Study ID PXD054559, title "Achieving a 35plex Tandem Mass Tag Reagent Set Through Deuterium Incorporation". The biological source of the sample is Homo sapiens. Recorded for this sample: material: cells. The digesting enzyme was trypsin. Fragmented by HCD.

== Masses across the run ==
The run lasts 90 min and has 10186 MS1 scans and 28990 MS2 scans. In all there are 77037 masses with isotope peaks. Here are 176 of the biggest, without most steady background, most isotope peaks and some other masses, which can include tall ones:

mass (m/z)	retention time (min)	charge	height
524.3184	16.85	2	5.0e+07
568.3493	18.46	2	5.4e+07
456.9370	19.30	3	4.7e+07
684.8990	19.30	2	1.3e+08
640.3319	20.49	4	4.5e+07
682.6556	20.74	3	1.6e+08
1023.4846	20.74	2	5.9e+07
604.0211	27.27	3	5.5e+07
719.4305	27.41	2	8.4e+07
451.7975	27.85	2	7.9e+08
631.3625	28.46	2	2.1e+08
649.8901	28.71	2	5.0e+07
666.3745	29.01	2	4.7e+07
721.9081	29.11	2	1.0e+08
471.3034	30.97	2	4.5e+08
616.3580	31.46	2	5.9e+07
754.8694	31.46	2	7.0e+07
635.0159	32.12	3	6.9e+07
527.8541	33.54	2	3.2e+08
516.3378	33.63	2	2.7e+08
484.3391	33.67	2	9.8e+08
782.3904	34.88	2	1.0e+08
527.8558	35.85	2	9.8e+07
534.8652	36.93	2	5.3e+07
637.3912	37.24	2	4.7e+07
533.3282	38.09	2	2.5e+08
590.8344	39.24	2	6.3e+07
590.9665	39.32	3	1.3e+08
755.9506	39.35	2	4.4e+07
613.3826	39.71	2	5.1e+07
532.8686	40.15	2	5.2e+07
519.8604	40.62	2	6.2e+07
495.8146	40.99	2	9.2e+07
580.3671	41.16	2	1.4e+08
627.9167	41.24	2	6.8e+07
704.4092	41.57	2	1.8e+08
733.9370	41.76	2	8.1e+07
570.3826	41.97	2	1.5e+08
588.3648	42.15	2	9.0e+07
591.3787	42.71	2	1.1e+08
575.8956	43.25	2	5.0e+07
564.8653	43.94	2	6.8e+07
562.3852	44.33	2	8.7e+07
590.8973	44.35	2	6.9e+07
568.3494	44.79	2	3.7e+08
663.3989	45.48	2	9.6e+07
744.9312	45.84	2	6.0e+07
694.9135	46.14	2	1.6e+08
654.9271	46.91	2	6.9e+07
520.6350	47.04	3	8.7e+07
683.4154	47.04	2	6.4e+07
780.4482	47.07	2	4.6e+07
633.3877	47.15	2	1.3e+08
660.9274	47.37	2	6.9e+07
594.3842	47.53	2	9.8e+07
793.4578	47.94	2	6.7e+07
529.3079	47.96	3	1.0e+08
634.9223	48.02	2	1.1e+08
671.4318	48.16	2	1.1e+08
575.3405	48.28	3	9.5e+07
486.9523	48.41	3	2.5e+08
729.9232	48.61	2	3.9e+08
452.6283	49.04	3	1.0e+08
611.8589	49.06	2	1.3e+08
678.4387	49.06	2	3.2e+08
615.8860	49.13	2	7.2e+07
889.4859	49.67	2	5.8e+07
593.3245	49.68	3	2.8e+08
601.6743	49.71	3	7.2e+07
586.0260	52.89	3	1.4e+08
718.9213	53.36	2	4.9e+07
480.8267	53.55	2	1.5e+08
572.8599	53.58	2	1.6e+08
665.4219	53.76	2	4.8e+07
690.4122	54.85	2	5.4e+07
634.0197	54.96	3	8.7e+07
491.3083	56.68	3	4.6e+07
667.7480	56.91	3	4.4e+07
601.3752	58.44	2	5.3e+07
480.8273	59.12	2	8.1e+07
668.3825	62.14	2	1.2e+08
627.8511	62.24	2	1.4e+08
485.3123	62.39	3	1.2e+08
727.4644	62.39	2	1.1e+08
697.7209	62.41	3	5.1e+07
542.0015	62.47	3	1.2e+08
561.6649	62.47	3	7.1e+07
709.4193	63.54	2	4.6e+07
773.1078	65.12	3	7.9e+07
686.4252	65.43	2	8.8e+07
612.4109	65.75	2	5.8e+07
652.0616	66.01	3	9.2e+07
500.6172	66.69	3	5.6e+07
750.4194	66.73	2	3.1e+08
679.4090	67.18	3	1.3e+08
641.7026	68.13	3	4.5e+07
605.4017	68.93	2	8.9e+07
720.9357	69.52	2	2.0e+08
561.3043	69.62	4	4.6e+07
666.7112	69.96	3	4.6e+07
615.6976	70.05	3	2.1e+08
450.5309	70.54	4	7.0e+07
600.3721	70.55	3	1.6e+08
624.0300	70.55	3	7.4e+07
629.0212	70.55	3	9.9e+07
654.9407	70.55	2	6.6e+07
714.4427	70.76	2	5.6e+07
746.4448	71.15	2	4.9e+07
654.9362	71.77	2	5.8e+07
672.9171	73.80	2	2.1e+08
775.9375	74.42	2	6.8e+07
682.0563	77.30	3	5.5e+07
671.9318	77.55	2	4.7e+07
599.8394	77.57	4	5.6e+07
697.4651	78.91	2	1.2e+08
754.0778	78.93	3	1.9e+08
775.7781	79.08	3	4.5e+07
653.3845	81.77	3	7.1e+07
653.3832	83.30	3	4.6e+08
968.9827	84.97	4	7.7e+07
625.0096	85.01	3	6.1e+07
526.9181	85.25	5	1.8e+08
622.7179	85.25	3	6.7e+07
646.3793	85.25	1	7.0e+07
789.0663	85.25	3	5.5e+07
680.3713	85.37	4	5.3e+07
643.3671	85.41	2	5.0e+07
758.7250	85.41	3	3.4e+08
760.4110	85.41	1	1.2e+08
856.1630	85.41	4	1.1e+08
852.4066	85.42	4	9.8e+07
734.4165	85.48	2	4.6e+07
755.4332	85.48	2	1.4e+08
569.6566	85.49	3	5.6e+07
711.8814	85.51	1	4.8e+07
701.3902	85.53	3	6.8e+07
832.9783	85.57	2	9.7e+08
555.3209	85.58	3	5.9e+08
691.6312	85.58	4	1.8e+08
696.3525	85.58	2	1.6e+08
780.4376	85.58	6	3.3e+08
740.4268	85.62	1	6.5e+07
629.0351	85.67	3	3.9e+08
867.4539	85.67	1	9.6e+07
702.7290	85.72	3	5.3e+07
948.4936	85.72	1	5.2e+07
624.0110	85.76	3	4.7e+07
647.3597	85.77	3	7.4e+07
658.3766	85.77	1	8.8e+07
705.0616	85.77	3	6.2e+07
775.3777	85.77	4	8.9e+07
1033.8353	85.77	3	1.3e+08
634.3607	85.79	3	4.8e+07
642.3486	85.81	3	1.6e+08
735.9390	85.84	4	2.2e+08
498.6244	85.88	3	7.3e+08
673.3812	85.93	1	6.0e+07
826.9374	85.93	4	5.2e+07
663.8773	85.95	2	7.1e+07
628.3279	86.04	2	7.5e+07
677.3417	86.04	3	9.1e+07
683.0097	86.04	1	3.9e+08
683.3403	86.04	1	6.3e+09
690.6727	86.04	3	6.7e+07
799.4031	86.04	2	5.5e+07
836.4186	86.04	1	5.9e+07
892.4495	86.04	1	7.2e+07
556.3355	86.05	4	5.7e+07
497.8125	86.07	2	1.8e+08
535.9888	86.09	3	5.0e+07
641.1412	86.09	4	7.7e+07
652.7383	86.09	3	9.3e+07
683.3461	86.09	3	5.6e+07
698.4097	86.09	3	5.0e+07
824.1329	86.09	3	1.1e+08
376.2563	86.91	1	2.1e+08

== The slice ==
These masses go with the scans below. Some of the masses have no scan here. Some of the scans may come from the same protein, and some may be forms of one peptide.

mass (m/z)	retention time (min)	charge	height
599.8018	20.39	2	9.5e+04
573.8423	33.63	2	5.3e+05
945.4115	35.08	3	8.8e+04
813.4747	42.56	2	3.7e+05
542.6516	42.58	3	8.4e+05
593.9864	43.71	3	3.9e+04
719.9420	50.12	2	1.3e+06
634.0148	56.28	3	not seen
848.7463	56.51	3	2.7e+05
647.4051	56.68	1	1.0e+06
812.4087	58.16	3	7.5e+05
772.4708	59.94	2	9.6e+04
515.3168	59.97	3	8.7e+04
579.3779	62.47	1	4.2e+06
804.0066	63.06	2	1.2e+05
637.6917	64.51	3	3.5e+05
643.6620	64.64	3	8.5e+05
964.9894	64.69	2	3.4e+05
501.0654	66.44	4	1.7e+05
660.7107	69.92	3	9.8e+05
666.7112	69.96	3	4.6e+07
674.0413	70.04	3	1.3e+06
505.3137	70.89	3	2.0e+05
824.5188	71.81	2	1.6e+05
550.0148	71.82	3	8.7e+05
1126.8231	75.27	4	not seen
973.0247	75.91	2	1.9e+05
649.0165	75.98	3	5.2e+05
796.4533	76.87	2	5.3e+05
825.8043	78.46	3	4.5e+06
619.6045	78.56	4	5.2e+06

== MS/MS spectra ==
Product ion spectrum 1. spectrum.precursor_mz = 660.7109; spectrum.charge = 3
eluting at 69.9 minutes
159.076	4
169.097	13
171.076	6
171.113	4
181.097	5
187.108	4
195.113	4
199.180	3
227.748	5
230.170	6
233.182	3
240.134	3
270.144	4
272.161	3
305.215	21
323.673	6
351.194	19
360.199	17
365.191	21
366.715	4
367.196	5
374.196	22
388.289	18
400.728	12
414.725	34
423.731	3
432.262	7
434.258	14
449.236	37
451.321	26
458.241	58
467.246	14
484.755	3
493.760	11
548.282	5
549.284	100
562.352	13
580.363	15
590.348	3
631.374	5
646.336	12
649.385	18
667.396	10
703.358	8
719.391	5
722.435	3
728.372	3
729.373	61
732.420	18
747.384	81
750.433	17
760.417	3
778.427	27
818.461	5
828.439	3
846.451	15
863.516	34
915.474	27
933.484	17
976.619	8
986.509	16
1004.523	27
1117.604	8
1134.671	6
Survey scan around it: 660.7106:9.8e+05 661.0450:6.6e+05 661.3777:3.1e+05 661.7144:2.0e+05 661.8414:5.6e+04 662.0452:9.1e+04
Match: no reliable match

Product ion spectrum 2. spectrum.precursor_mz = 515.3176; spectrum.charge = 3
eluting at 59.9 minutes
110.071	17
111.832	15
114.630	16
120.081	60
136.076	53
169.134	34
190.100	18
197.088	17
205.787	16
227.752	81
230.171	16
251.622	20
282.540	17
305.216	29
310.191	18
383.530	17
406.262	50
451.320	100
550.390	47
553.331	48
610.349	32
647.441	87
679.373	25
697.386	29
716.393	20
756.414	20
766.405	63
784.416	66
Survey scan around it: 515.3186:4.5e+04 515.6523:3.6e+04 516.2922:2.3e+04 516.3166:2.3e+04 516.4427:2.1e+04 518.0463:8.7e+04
Match: [TMTpro]-TFGSSLPVK[TMTpro] (confident)
Protein: Nuclear pore complex protein Nup133 (NUP133, Q8WUM0)
Assigned peaks: [(451.320, "y1 +K[TMTpro]"), (550.390, "y2 +V"), (647.441, "y3 +P"), (406.262, "b1 +[TMTpro]-T"), (553.331, "b2 +F"), (610.349, "b3 +G"), (697.386, "b4 +S"), (784.416, "b5 +S"), (679.373, "b4-H2O"), (766.405, "b5-H2O"), (120.081, "imm. F"), (305.216, "tag ion")]

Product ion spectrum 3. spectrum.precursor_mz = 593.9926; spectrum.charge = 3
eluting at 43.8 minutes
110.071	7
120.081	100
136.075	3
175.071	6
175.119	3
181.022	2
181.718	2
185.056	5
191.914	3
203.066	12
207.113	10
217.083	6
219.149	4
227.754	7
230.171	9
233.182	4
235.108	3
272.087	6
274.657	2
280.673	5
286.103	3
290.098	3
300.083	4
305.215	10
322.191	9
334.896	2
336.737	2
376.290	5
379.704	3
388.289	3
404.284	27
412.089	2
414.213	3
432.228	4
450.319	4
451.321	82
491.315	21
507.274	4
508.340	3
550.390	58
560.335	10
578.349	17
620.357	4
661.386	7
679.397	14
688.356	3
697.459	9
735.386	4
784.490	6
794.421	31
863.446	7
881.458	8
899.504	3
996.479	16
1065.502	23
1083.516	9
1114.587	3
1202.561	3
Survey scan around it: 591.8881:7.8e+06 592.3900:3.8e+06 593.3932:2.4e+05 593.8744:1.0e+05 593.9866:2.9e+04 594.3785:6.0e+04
Match: [TMTpro]-VSSTDSDSFVK[TMTpro] (confident)
Protein: Up-regulator of cell proliferation (URGCP, Q8TCY9)
Assigned peaks: [(451.321, "y1 +K[TMTpro]"), (550.390, "y2 +V"), (697.459, "y3 +F"), (784.490, "y4 +S"), (404.284, "b1 +[TMTpro]-V"), (491.315, "b2 +S"), (578.349, "b3 +S"), (679.397, "b4 +T"), (794.421, "b5 +D"), (881.458, "b6 +S"), (996.479, "b7 +D"), (1083.516, "b8 +S"), (560.335, "b3-H2O"), (661.386, "b4-H2O"), (863.446, "b6-H2O"), (1065.502, "b8-H2O"), (376.290, "a1"), (175.071, "int(SS)"), (185.056, "int(DS-H2O)"), (203.066, "int(DS)"), (207.113, "int(SF-CO)"), (217.083, "int(TD)"), (235.108, "int(SF)"), (272.087, "int(SDS-H2O)"), (290.098, "int(SDS)"), (120.081, "imm. F"), (305.215, "tag ion")]

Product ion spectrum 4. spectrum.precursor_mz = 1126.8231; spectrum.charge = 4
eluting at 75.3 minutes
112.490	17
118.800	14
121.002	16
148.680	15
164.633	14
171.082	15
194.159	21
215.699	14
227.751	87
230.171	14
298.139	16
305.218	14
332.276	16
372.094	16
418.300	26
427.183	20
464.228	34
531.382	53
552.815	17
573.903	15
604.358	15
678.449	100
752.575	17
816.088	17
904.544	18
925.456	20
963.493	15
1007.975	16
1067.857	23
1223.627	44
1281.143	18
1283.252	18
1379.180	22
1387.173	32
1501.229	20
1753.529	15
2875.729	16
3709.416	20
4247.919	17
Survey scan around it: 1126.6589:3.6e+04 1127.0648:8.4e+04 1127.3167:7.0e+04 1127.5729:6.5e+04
Match: [TMTpro]-LLFPEAEAEAENLPDDK[TMTpro]PQQPTRPQEQSTGDTMGR (tentative)
Protein: Outer kinetochore KNL1 complex subunit ZWINT (ZWINT, O95229), if the peptide is right
Assigned peaks: [(464.228, "y4"), (1223.627, "y19++"), (816.088, "y19+++"), (1281.143, "y20++ +D"), (1387.173, "y22++ +PD"), (418.300, "b1 +[TMTpro]-L"), (531.382, "b2 +L"), (678.449, "b3 +F"), (904.544, "b5 +PE"), (298.139, "int(PEA)"), (427.183, "int(PEAE)")]

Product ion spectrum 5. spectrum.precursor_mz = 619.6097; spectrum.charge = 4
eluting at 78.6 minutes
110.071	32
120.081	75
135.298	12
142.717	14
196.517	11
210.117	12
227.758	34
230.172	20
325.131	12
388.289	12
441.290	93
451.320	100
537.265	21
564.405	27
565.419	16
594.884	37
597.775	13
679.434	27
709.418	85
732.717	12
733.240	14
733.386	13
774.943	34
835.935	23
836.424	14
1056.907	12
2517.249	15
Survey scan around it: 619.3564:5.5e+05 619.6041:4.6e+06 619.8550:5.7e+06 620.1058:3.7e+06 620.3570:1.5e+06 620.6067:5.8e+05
Match: [TMTpro]-SGK[TMTpro]PPINDMFTDLK[TMTpro] (confident)
Protein: Utrophin (UTRN, P46939)
Assigned peaks: [(451.320, "y1 +K[TMTpro]"), (564.405, "y2 +L"), (679.434, "y3 +D"), (441.290, "b3++ +[TMTpro]-SGK[TMTpro]"), (594.884, "b6++ +PPI"), (709.418, "b8++ +ND"), (774.943, "b9++ +M"), (537.265, "int(PPIND)"), (120.081, "imm. F")]

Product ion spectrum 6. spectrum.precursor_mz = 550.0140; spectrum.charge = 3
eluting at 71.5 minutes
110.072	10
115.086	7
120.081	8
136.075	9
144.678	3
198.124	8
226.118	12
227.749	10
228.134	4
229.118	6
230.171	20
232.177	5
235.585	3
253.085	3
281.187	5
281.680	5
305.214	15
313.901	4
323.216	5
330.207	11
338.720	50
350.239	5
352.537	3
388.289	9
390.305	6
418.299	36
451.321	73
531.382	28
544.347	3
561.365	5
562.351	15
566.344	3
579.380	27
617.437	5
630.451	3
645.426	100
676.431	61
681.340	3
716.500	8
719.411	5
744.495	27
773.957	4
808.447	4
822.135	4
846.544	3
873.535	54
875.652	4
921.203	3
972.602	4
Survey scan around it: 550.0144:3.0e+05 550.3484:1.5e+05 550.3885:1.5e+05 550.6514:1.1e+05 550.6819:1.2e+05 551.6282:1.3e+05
Match: [TMTpro]-LLNVEVPQK[TMTpro] (confident)
Protein: Inner centromere protein (INCENP, Q9NQS7)
Assigned peaks: [(451.321, "y1 +K[TMTpro]"), (579.380, "y2 +Q"), (676.431, "y3 +P"), (338.720, "y3++"), (418.299, "b1 +[TMTpro]-L"), (531.382, "b2 +L"), (645.426, "b3 +N"), (744.495, "b4 +V"), (873.535, "b5 +E"), (972.602, "b6 +V"), (561.365, "y2-H2O"), (562.351, "y2-NH3"), (281.680, "y2-NH3++"), (330.207, "y3-NH3++"), (390.305, "a1"), (617.437, "a3"), (716.500, "a4"), (198.124, "int(PQ-CO)"), (226.118, "int(PQ)"), (228.134, "int(LN)"), (229.118, "int(VE)"), (305.214, "tag ion")]

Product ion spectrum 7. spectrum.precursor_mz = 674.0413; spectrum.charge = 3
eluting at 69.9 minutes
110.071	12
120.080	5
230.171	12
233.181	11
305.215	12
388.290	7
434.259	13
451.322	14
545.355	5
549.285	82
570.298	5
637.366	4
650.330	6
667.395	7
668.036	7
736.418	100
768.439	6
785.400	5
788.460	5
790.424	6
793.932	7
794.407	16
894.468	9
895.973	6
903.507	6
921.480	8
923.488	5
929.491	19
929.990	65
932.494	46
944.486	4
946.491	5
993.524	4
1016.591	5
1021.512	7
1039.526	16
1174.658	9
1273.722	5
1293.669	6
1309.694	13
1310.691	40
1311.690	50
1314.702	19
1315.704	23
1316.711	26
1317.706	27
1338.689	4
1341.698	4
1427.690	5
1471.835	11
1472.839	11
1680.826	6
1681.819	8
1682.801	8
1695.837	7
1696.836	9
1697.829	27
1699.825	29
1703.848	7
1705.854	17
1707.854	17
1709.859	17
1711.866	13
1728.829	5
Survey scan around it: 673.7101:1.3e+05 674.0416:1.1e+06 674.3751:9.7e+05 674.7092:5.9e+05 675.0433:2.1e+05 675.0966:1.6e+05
Match: [TMTpro]-EDPTVSALLTSEK[TMTpro] + a sodium ion in place of a proton (+21.982 Da) (site open) (fairly confident)
Protein: Glutathione S-transferase omega-1 (GSTO1, P78417)
Assigned peaks: [(451.322, "y1 +K[TMTpro]"), (790.424, "y4 +TSE[Cation:Na]"), (903.507, "y5 +L"), (1016.591, "y6 +L"), (1174.658, "y8 +SA"), (1273.722, "y9 +V"), (637.366, "y9++"), (1471.835, "y11 +PT"), (736.418, "y11++"), (793.932, "y12++ +D"), (434.259, "b1 +[TMTpro]-E"), (549.285, "b2 +D"), (668.036, "p-H2O+++"), (305.215, "tag ion"), (1472.839, "y11 iso1")]

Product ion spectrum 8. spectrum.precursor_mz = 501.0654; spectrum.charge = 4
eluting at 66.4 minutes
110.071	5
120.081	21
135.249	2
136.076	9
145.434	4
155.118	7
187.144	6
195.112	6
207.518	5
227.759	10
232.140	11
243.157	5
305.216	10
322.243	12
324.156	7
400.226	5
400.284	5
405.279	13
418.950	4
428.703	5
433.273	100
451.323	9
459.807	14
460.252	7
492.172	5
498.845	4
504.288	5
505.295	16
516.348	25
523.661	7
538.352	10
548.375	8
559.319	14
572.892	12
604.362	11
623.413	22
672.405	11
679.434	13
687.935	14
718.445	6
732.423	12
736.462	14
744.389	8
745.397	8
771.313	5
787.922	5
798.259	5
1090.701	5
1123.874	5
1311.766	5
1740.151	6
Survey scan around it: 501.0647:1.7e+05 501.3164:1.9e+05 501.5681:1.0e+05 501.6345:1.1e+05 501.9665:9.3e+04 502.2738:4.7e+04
Match: [TMTpro]-QPPETLLTLRPK[TMTpro] (confident)
Protein: Up-regulator of cell proliferation (URGCP, Q8TCY9)
Assigned peaks: [(451.323, "y1 +K[TMTpro]"), (548.375, "y2 +P"), (459.807, "y5++ +TLR"), (516.348, "y6++ +L"), (572.892, "y7++ +L"), (623.413, "y8++ +T"), (687.935, "y9++ +E"), (736.462, "y10++ +P"), (523.661, "y11+++ +P"), (433.273, "b1 +[TMTpro]-Q"), (405.279, "a1"), (195.112, "int(PP)"), (324.156, "int(PPE)"), (305.216, "tag ion")]

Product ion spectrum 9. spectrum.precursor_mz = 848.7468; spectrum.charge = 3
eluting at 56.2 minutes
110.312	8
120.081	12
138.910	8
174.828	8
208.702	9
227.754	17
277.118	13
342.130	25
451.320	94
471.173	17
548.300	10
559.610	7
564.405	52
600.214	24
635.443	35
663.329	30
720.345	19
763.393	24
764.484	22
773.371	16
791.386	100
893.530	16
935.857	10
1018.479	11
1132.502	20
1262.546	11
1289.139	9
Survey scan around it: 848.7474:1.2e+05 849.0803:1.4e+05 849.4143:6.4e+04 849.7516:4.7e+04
Match: [TMTpro]-NEN[Deamidated]GAPEDEENFEEAIK[TMTpro] (confident)
Protein: NEDD8-activating enzyme E1 regulatory subunit (NAE1, Q13564)
Assigned peaks: [(451.320, "y1 +K[TMTpro]"), (564.405, "y2 +I"), (635.443, "y3 +A"), (764.484, "y4 +E"), (893.530, "y5 +E"), (548.300, "b2 +[TMTpro]-NE"), (663.329, "b3 +N[Deamidated]"), (720.345, "b4 +G"), (791.386, "b5 +A"), (1132.502, "b8 +PED"), (773.371, "b5-H2O"), (763.393, "a5"), (277.118, "int(FE)"), (342.130, "int(PED)"), (471.173, "int(PEDE)"), (600.214, "int(PEDEE)"), (120.081, "imm. F")]

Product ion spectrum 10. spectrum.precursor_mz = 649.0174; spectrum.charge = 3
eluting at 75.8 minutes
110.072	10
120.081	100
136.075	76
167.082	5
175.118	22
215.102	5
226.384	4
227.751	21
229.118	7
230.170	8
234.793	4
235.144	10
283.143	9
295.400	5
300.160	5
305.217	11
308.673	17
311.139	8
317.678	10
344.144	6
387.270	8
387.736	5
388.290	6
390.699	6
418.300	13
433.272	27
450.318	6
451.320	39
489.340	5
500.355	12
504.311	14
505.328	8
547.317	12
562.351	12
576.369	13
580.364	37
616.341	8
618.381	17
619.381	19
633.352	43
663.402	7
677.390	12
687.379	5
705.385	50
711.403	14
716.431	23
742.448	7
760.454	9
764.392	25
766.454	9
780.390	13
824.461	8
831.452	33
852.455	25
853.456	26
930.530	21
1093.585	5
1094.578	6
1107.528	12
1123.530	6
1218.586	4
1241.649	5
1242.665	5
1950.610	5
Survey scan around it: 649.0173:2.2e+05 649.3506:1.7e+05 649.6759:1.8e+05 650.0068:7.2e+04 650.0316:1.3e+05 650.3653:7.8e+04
Match: [TMTpro]-QNSAFYVDSELLVR (confident)
Protein: Cell death regulator Aven (AVEN, Q9NQS1)
Assigned peaks: [(175.118, "y1 +R"), (387.270, "y3 +LV"), (500.355, "y4 +L"), (716.431, "y6 +SE"), (831.452, "y7 +D"), (930.530, "y8 +V"), (1093.585, "y9 +Y"), (433.272, "b1 +[TMTpro]-Q"), (547.317, "b2 +N"), (705.385, "b4 +SA"), (852.455, "b5 +F"), (616.341, "b3-H2O"), (687.379, "b4-H2O"), (677.390, "a4"), (824.461, "a5"), (215.102, "int(VD)"), (283.143, "int(FY-CO)"), (311.139, "int(FY)"), (120.081, "imm. F"), (136.075, "imm. Y"), (305.217, "tag ion"), (853.456, "b5 iso1")]

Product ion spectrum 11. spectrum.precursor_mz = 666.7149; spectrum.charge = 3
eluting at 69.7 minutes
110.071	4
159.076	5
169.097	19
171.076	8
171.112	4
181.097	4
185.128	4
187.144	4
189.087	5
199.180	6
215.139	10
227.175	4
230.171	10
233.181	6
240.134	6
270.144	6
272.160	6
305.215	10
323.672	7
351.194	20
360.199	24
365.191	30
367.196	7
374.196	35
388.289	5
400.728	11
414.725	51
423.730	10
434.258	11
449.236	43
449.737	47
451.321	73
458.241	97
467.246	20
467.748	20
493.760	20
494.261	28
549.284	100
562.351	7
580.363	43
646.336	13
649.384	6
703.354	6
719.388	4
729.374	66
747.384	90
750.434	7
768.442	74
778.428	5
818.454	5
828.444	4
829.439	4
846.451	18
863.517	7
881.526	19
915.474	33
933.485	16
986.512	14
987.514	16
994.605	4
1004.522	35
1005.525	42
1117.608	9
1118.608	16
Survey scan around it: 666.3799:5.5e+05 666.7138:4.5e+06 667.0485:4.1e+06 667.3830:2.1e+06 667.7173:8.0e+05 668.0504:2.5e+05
Against scan 7, the neutral mass is about 21.98 Da lighter. The peaks in common include that scan's b1, b2 and y1. Moved by the same mass: scan 7's y4 to 768.442, y5 to 881.526, y6 to 994.605.
Match: [TMTpro]-EDPTVSALLTSEK[TMTpro] (confident)
Protein: Glutathione S-transferase omega-1 (GSTO1, P78417)
Assigned peaks: [(451.321, "y1 +K[TMTpro]"), (580.363, "y2 +E"), (768.442, "y4 +TS"), (881.526, "y5 +L"), (994.605, "y6 +L"), (434.258, "b1 +[TMTpro]-E"), (549.284, "b2 +D"), (646.336, "b3 +P"), (747.384, "b4 +T"), (846.451, "b5 +V"), (933.485, "b6 +S"), (1004.522, "b7 +A"), (1117.608, "b8 +L"), (562.351, "y2-H2O"), (649.384, "y3-H2O"), (750.434, "y4-H2O"), (863.517, "y5-H2O"), (729.374, "b4-H2O"), (828.444, "b5-H2O"), (915.474, "b6-H2O"), (986.512, "b7-H2O"), (719.388, "a4"), (818.454, "a5"), (159.076, "int(SA)"), (171.076, "int(TS-H2O)"), (185.128, "int(AL)"), (187.144, "int(LT-CO)"), (189.087, "int(TS)"), (199.180, "int(LL-CO)"), (215.139, "int(LT)"), (227.175, "int(LL)"), (272.160, "int(SAL)"), (305.215, "tag ion"), (987.514, "b7-H2O iso1"), (1005.525, "b7 iso1")]

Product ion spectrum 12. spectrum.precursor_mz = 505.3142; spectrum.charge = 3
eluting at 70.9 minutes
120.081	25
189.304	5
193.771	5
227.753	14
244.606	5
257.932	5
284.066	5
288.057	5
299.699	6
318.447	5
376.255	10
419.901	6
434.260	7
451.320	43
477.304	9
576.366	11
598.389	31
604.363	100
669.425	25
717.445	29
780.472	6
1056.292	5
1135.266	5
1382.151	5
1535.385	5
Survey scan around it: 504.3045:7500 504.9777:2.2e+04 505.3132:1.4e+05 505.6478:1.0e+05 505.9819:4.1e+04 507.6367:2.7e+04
Match: [TMTpro]-AEVLQAFK[TMTpro] (confident)
Protein: Inositol 1,4,5-trisphosphate-gated calcium channel ITPR2 (ITPR2, Q14571)
Assigned peaks: [(451.320, "y1 +K[TMTpro]"), (598.389, "y2 +F"), (299.699, "y2++"), (669.425, "y3 +A"), (376.255, "b1 +[TMTpro]-A"), (604.363, "b3 +EV"), (717.445, "b4 +L"), (477.304, "a2"), (576.366, "a3"), (120.081, "imm. F")]

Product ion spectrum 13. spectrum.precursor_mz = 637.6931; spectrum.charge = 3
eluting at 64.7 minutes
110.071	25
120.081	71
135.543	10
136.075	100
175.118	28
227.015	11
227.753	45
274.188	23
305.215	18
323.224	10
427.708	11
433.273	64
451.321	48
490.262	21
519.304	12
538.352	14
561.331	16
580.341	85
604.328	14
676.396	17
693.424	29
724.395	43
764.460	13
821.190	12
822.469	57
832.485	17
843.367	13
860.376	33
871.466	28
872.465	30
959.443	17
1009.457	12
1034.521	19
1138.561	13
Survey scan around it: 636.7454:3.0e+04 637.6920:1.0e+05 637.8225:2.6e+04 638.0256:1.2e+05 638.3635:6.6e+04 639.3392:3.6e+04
Match: [TMTpro]-QGAYFYLAGNAK[TMTpro] (confident)
Protein: NADPH-dependent diflavin oxidoreductase 1 (NDOR1, Q9UHB4)
Assigned peaks: [(451.321, "y1 +K[TMTpro]"), (693.424, "y4 +GNA"), (764.460, "y5 +A"), (433.273, "b1 +[TMTpro]-Q"), (561.331, "b3 +GA"), (724.395, "b4 +Y"), (871.466, "b5 +F"), (1034.521, "b6 +Y"), (676.396, "y4-NH3"), (120.081, "imm. F"), (136.075, "imm. Y"), (305.215, "tag ion"), (872.465, "b5 iso1")]

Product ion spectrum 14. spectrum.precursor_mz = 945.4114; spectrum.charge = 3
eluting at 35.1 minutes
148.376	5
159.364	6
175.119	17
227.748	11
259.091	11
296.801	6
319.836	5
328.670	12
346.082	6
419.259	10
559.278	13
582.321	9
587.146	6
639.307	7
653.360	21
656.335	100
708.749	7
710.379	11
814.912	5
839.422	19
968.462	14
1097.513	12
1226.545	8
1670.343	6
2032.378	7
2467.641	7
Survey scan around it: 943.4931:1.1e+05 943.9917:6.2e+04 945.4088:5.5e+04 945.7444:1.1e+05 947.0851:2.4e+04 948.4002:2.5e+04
Match: [TMTpro]-NYAGEEEEEGSGSSEGFDPPATDR (fairly confident)
Protein: Y-box-binding protein 3 (YBX3, P16989)
Assigned peaks: [(175.119, "y1 +R"), (559.278, "y5"), (656.335, "y6 +P"), (328.670, "y6++"), (419.259, "b1 +[TMTpro]-N"), (582.321, "b2 +Y"), (653.360, "b3 +A"), (710.379, "b4 +G"), (839.422, "b5 +E"), (968.462, "b6 +E"), (1097.513, "b7 +E"), (1226.545, "b8 +E"), (639.307, "y6-NH3"), (259.091, "int(EE)")]

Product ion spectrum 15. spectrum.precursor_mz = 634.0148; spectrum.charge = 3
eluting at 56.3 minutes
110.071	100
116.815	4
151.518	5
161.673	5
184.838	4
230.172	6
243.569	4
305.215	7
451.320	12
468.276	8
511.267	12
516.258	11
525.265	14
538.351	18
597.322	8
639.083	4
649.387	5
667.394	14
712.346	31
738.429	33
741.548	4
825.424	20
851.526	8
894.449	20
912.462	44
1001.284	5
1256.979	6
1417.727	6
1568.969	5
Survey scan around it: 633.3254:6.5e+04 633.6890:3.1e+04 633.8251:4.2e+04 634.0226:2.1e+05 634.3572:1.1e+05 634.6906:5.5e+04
Match: [TMTpro]-YEDLSHLAESK[TMTpro] (confident)
Protein: Utrophin (UTRN, P46939)
Assigned peaks: [(451.320, "y1 +K[TMTpro]"), (538.351, "y2 +S"), (667.394, "y3 +E"), (738.429, "y4 +A"), (851.526, "y5 +L"), (468.276, "b1 +[TMTpro]-Y"), (597.322, "b2 +E"), (712.346, "b3 +D"), (825.424, "b4 +L"), (912.462, "b5 +S"), (525.265, "b6++ +H"), (649.387, "y3-H2O"), (894.449, "b5-H2O"), (516.258, "b6-H2O++"), (110.071, "imm. H"), (305.215, "tag ion")]

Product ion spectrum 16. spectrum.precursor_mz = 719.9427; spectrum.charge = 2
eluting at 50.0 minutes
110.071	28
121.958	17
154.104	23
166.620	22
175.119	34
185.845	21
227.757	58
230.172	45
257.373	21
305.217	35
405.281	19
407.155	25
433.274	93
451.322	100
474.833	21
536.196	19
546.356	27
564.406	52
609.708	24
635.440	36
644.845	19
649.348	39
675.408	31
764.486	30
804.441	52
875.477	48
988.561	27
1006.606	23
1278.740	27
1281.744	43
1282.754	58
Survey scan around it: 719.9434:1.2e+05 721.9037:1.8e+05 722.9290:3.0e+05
Match: [TMTpro]-QLEEALK[TMTpro] (confident)
Protein: Coiled-coil domain-containing protein 7 (CCDC7, Q96M83) (or a close relative)
Assigned peaks: [(451.322, "y1 +K[TMTpro]"), (564.406, "y2 +L"), (635.440, "y3 +A"), (764.486, "y4 +E"), (1006.606, "y6 +LE"), (433.274, "b1 +[TMTpro]-Q"), (546.356, "b2 +L"), (675.408, "b3 +E"), (804.441, "b4 +E"), (875.477, "b5 +A"), (988.561, "b6 +L"), (405.281, "a1")]

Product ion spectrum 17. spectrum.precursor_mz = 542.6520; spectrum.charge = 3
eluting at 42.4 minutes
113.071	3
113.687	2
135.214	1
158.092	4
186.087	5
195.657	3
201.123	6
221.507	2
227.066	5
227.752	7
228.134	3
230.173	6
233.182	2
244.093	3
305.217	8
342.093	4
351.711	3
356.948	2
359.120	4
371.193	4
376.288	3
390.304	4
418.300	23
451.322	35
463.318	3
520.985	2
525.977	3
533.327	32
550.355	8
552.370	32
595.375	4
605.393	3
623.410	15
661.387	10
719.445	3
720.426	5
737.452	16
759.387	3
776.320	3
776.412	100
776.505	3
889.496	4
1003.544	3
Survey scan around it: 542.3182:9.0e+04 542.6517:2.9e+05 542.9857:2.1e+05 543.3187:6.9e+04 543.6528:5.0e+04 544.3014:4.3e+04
Match: [TMTpro]-LDQDINATK[TMTpro] (confident)
Protein: Cdc42-interacting protein 4 (TRIP10, Q15642)
Assigned peaks: [(451.322, "y1 +K[TMTpro]"), (552.370, "y2 +T"), (623.410, "y3 +A"), (737.452, "y4 +N"), (418.300, "b1 +[TMTpro]-L"), (533.327, "b2 +D"), (661.387, "b3 +Q"), (776.412, "b4 +D"), (889.496, "b5 +I"), (1003.544, "b6 +N"), (605.393, "y3-H2O"), (719.445, "y4-H2O"), (720.426, "y4-NH3"), (759.387, "b4-NH3"), (390.304, "a1"), (158.092, "int(NA-CO)"), (186.087, "int(NA)"), (228.134, "int(IN)"), (244.093, "int(DQ)"), (359.120, "int(DQD)"), (305.217, "tag ion")]

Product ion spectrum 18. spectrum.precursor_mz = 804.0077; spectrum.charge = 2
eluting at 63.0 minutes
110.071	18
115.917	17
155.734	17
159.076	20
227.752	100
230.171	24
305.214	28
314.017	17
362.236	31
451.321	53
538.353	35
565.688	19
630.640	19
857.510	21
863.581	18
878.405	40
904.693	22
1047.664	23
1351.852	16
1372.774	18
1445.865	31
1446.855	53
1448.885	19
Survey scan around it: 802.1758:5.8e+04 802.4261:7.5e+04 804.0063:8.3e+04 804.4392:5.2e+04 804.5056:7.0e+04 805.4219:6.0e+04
Match: [TMTpro]-GPTPSLVLSK[TMTpro] (fairly confident)
Protein: MICAL-like protein 2 (MICALL2, Q8IY33)
Assigned peaks: [(451.321, "y1 +K[TMTpro]"), (538.353, "y2 +S"), (863.581, "y5 +LVL"), (1047.664, "y7 +PS"), (362.236, "b1 +[TMTpro]-G"), (857.510, "b6"), (305.214, "tag ion")]

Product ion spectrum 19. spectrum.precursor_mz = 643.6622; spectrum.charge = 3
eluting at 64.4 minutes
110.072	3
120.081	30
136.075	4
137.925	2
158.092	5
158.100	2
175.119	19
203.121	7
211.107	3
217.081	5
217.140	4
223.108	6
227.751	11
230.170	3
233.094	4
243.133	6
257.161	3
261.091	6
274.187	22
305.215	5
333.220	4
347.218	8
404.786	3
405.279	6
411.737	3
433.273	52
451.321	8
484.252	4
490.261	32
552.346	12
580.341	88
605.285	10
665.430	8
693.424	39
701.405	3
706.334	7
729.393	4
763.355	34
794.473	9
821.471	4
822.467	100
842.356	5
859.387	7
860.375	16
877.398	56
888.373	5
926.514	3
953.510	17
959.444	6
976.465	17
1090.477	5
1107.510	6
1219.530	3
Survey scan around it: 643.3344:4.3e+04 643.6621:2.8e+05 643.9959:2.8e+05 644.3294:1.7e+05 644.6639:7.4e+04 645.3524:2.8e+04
Match: [TMTpro]-QFIEMVNGTDSEVR (confident)
Protein: Ran-binding protein 9 (RANBP9, Q96S59)
Assigned peaks: [(175.119, "y1 +R"), (274.187, "y2 +V"), (490.261, "y4 +SE"), (605.285, "y5 +D"), (706.334, "y6 +T"), (763.355, "y7 +G"), (877.398, "y8 +N"), (976.465, "y9 +V"), (1107.510, "y10 +M"), (433.273, "b1 +[TMTpro]-Q"), (580.341, "b2 +F"), (693.424, "b3 +I"), (822.467, "b4 +E"), (953.510, "b5 +M"), (158.092, "y1-NH3"), (257.161, "y2-NH3"), (859.387, "y8-H2O"), (860.375, "y8-NH3"), (959.444, "y9-NH3"), (1090.477, "y10-NH3"), (1219.530, "y11-NH3"), (405.279, "a1"), (552.346, "a2"), (665.430, "a3"), (794.473, "a4"), (217.081, "int(TD)"), (233.094, "int(EM-CO)"), (243.133, "int(IE)"), (261.091, "int(EM)"), (120.081, "imm. F"), (305.215, "tag ion")]

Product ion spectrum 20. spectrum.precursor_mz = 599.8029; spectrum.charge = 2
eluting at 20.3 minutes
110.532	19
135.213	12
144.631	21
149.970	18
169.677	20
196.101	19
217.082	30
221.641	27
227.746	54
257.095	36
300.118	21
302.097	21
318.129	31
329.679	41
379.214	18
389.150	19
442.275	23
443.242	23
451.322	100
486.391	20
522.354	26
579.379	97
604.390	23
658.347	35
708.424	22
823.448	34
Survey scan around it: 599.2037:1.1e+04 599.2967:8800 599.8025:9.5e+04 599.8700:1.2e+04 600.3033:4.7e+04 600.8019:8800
Match: [Acetyl]-MTTDEGAK[TMTpro] (confident)
Protein: Peptidyl-prolyl cis-trans isomerase FKBP5 (FKBP5, Q13451)
Assigned peaks: [(451.322, "y1 +K[TMTpro]"), (522.354, "y2 +A"), (579.379, "y3 +G"), (708.424, "y4 +E"), (823.448, "y5 +D"), (257.095, "b2-H2O"), (300.118, "int(TTD-H2O)"), (302.097, "int(DEG)"), (318.129, "int(TTD)")]

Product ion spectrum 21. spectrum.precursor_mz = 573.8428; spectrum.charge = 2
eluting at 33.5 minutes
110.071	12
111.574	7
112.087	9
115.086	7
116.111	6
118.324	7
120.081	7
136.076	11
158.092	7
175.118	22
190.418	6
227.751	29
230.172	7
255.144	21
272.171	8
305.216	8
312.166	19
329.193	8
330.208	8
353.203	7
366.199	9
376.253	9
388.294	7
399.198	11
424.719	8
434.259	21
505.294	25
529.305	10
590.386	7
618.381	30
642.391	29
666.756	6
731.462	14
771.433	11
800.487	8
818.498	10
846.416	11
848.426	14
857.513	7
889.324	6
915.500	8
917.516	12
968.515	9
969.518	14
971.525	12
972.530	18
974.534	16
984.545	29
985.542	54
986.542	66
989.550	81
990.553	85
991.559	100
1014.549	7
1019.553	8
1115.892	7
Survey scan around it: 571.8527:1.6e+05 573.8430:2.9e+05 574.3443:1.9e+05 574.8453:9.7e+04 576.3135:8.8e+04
Match: [TMTpro]-AELISGPR (confident)
Protein: Vitamin K-dependent gamma-carboxylase (GGCX, P38435)
Assigned peaks: [(175.118, "y1 +R"), (272.171, "y2 +P"), (329.193, "y3 +G"), (529.305, "y5 +IS"), (642.391, "y6 +L"), (771.433, "y7 +E"), (376.253, "b1 +[TMTpro]-A"), (505.294, "b2 +E"), (618.381, "b3 +L"), (731.462, "b4 +I"), (818.498, "b5 +S"), (158.092, "y1-NH3"), (255.144, "y2-NH3"), (312.166, "y3-NH3"), (399.198, "y4-NH3"), (800.487, "b5-H2O"), (857.513, "b6-H2O"), (590.386, "a3"), (112.087, "imm. R-NH3"), (305.216, "tag ion")]

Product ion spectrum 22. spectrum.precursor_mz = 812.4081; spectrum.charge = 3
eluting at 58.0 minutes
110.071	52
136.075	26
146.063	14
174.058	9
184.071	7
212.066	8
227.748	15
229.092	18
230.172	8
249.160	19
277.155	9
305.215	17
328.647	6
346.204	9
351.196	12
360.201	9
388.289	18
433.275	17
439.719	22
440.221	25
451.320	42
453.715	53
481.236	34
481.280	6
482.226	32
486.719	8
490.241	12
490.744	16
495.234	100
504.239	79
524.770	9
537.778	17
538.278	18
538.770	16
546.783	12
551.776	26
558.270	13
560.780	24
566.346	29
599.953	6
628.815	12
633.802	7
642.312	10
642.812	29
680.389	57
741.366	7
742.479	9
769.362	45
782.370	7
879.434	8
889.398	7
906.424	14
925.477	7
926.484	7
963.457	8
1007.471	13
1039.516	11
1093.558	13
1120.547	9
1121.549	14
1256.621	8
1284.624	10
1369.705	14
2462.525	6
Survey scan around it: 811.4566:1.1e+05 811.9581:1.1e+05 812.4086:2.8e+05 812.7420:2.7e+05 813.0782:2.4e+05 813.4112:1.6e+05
Match: [Acetyl]-MDIRPNHTIYINNMNDK[TMTpro] (confident)
Protein: U2 small nuclear ribonucleoprotein B'' (SNRPB2, P08579)
Assigned peaks: [(451.320, "y1 +K[TMTpro]"), (566.346, "y2 +D"), (680.389, "y3 +N"), (925.477, "y5 +NM"), (1039.516, "y6 +N"), (174.058, "b1 +[Acetyl]-M"), (558.270, "b4 +DIR"), (769.362, "b6 +PN"), (906.424, "b7 +H"), (453.715, "b7++"), (1007.471, "b8 +T"), (504.239, "b8++"), (1120.547, "b9 +I"), (560.780, "b9++"), (642.312, "b10++ +Y"), (889.398, "b7-NH3"), (495.234, "b8-H2O++"), (551.776, "b9-H2O++"), (633.802, "b10-NH3++"), (146.063, "a1"), (741.366, "a6"), (229.092, "int(NN)"), (249.160, "int(IY-CO)"), (277.155, "int(IY)"), (110.071, "imm. H"), (136.075, "imm. Y"), (305.215, "tag ion"), (926.484, "y5 iso1")]

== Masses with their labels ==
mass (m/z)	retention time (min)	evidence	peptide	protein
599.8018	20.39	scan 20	[Acetyl]-MTTDEGAK[TMTpro]	FKBP5
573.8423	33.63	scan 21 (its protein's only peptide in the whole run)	[TMTpro]-AELISGPR	GGCX (rests on one peptide)
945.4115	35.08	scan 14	[TMTpro]-NYAGEEEEEGSGSSEGFDPPATDR	YBX3
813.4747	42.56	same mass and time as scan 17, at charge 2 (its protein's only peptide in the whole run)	[TMTpro]-LDQDINATK[TMTpro]	TRIP10 (rests on one peptide)
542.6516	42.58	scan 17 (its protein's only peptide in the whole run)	[TMTpro]-LDQDINATK[TMTpro]	TRIP10 (rests on one peptide)
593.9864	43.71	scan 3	[TMTpro]-VSSTDSDSFVK[TMTpro]	URGCP
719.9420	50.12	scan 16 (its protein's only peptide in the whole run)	[TMTpro]-QLEEALK[TMTpro]	CCDC7 (or a close relative) (rests on one peptide)
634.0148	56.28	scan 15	[TMTpro]-YEDLSHLAESK[TMTpro]	UTRN
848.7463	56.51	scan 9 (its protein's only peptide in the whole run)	[TMTpro]-NEN[Deamidated]GAPEDEENFEEAIK[TMTpro]	NAE1 (rests on one peptide)
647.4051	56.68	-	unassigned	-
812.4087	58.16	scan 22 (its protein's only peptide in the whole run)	[Acetyl]-MDIRPNHTIYINNMNDK[TMTpro]	SNRPB2 (rests on one peptide)
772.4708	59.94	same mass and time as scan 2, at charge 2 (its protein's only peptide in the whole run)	[TMTpro]-TFGSSLPVK[TMTpro]	NUP133 (rests on one peptide)
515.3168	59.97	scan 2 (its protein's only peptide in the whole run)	[TMTpro]-TFGSSLPVK[TMTpro]	NUP133 (rests on one peptide)
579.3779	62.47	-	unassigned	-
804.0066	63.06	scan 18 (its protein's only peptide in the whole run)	[TMTpro]-GPTPSLVLSK[TMTpro]	MICALL2 (rests on one peptide)
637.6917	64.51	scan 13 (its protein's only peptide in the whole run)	[TMTpro]-QGAYFYLAGNAK[TMTpro]	NDOR1 (rests on one peptide)
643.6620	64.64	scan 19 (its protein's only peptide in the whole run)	[TMTpro]-QFIEMVNGTDSEVR	RANBP9 (rests on one peptide)
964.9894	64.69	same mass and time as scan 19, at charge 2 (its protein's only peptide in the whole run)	[TMTpro]-QFIEMVNGTDSEVR	RANBP9 (rests on one peptide)
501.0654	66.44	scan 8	[TMTpro]-QPPETLLTLRPK[TMTpro]	URGCP
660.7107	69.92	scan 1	unassigned	-
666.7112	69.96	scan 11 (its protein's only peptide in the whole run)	[TMTpro]-EDPTVSALLTSEK[TMTpro]	GSTO1 (rests on one peptide)
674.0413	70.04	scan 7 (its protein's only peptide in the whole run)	[TMTpro]-EDPTVSALLTSEK[TMTpro] with a sodium ion in place of a proton (+21.982 Da) (unlocalised)	GSTO1 (rests on one peptide)
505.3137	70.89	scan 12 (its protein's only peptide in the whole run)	[TMTpro]-AEVLQAFK[TMTpro]	ITPR2 (rests on one peptide)
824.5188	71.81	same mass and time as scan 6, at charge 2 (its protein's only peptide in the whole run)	[TMTpro]-LLNVEVPQK[TMTpro]	INCENP (rests on one peptide)
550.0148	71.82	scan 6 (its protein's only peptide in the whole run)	[TMTpro]-LLNVEVPQK[TMTpro]	INCENP (rests on one peptide)
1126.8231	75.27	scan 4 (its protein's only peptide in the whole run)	[TMTpro]-LLFPEAEAEAENLPDDK[TMTpro]PQQPTRPQEQSTGDTMGR (uncertain)	ZWINT, if the peptide is right (rests on one peptide)
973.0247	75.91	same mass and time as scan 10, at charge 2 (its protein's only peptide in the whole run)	[TMTpro]-QNSAFYVDSELLVR	AVEN (rests on one peptide)
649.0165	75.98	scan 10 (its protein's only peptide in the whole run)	[TMTpro]-QNSAFYVDSELLVR	AVEN (rests on one peptide)
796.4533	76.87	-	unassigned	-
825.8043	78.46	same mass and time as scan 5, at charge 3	[TMTpro]-SGK[TMTpro]PPINDMFTDLK[TMTpro]	UTRN
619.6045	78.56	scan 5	[TMTpro]-SGK[TMTpro]PPINDMFTDLK[TMTpro]	UTRN

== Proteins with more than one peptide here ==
- Scans 3 and 8: 2 peptides of Up-regulator of cell proliferation (URGCP, Q8TCY9). These scans cover residues 419-429 and 584-595 of its 931 residues.
- Scans 5 and 15: 2 peptides of Utrophin (UTRN, P46939). These scans cover residues 48-61 and 1318-1328 of its 3433 residues.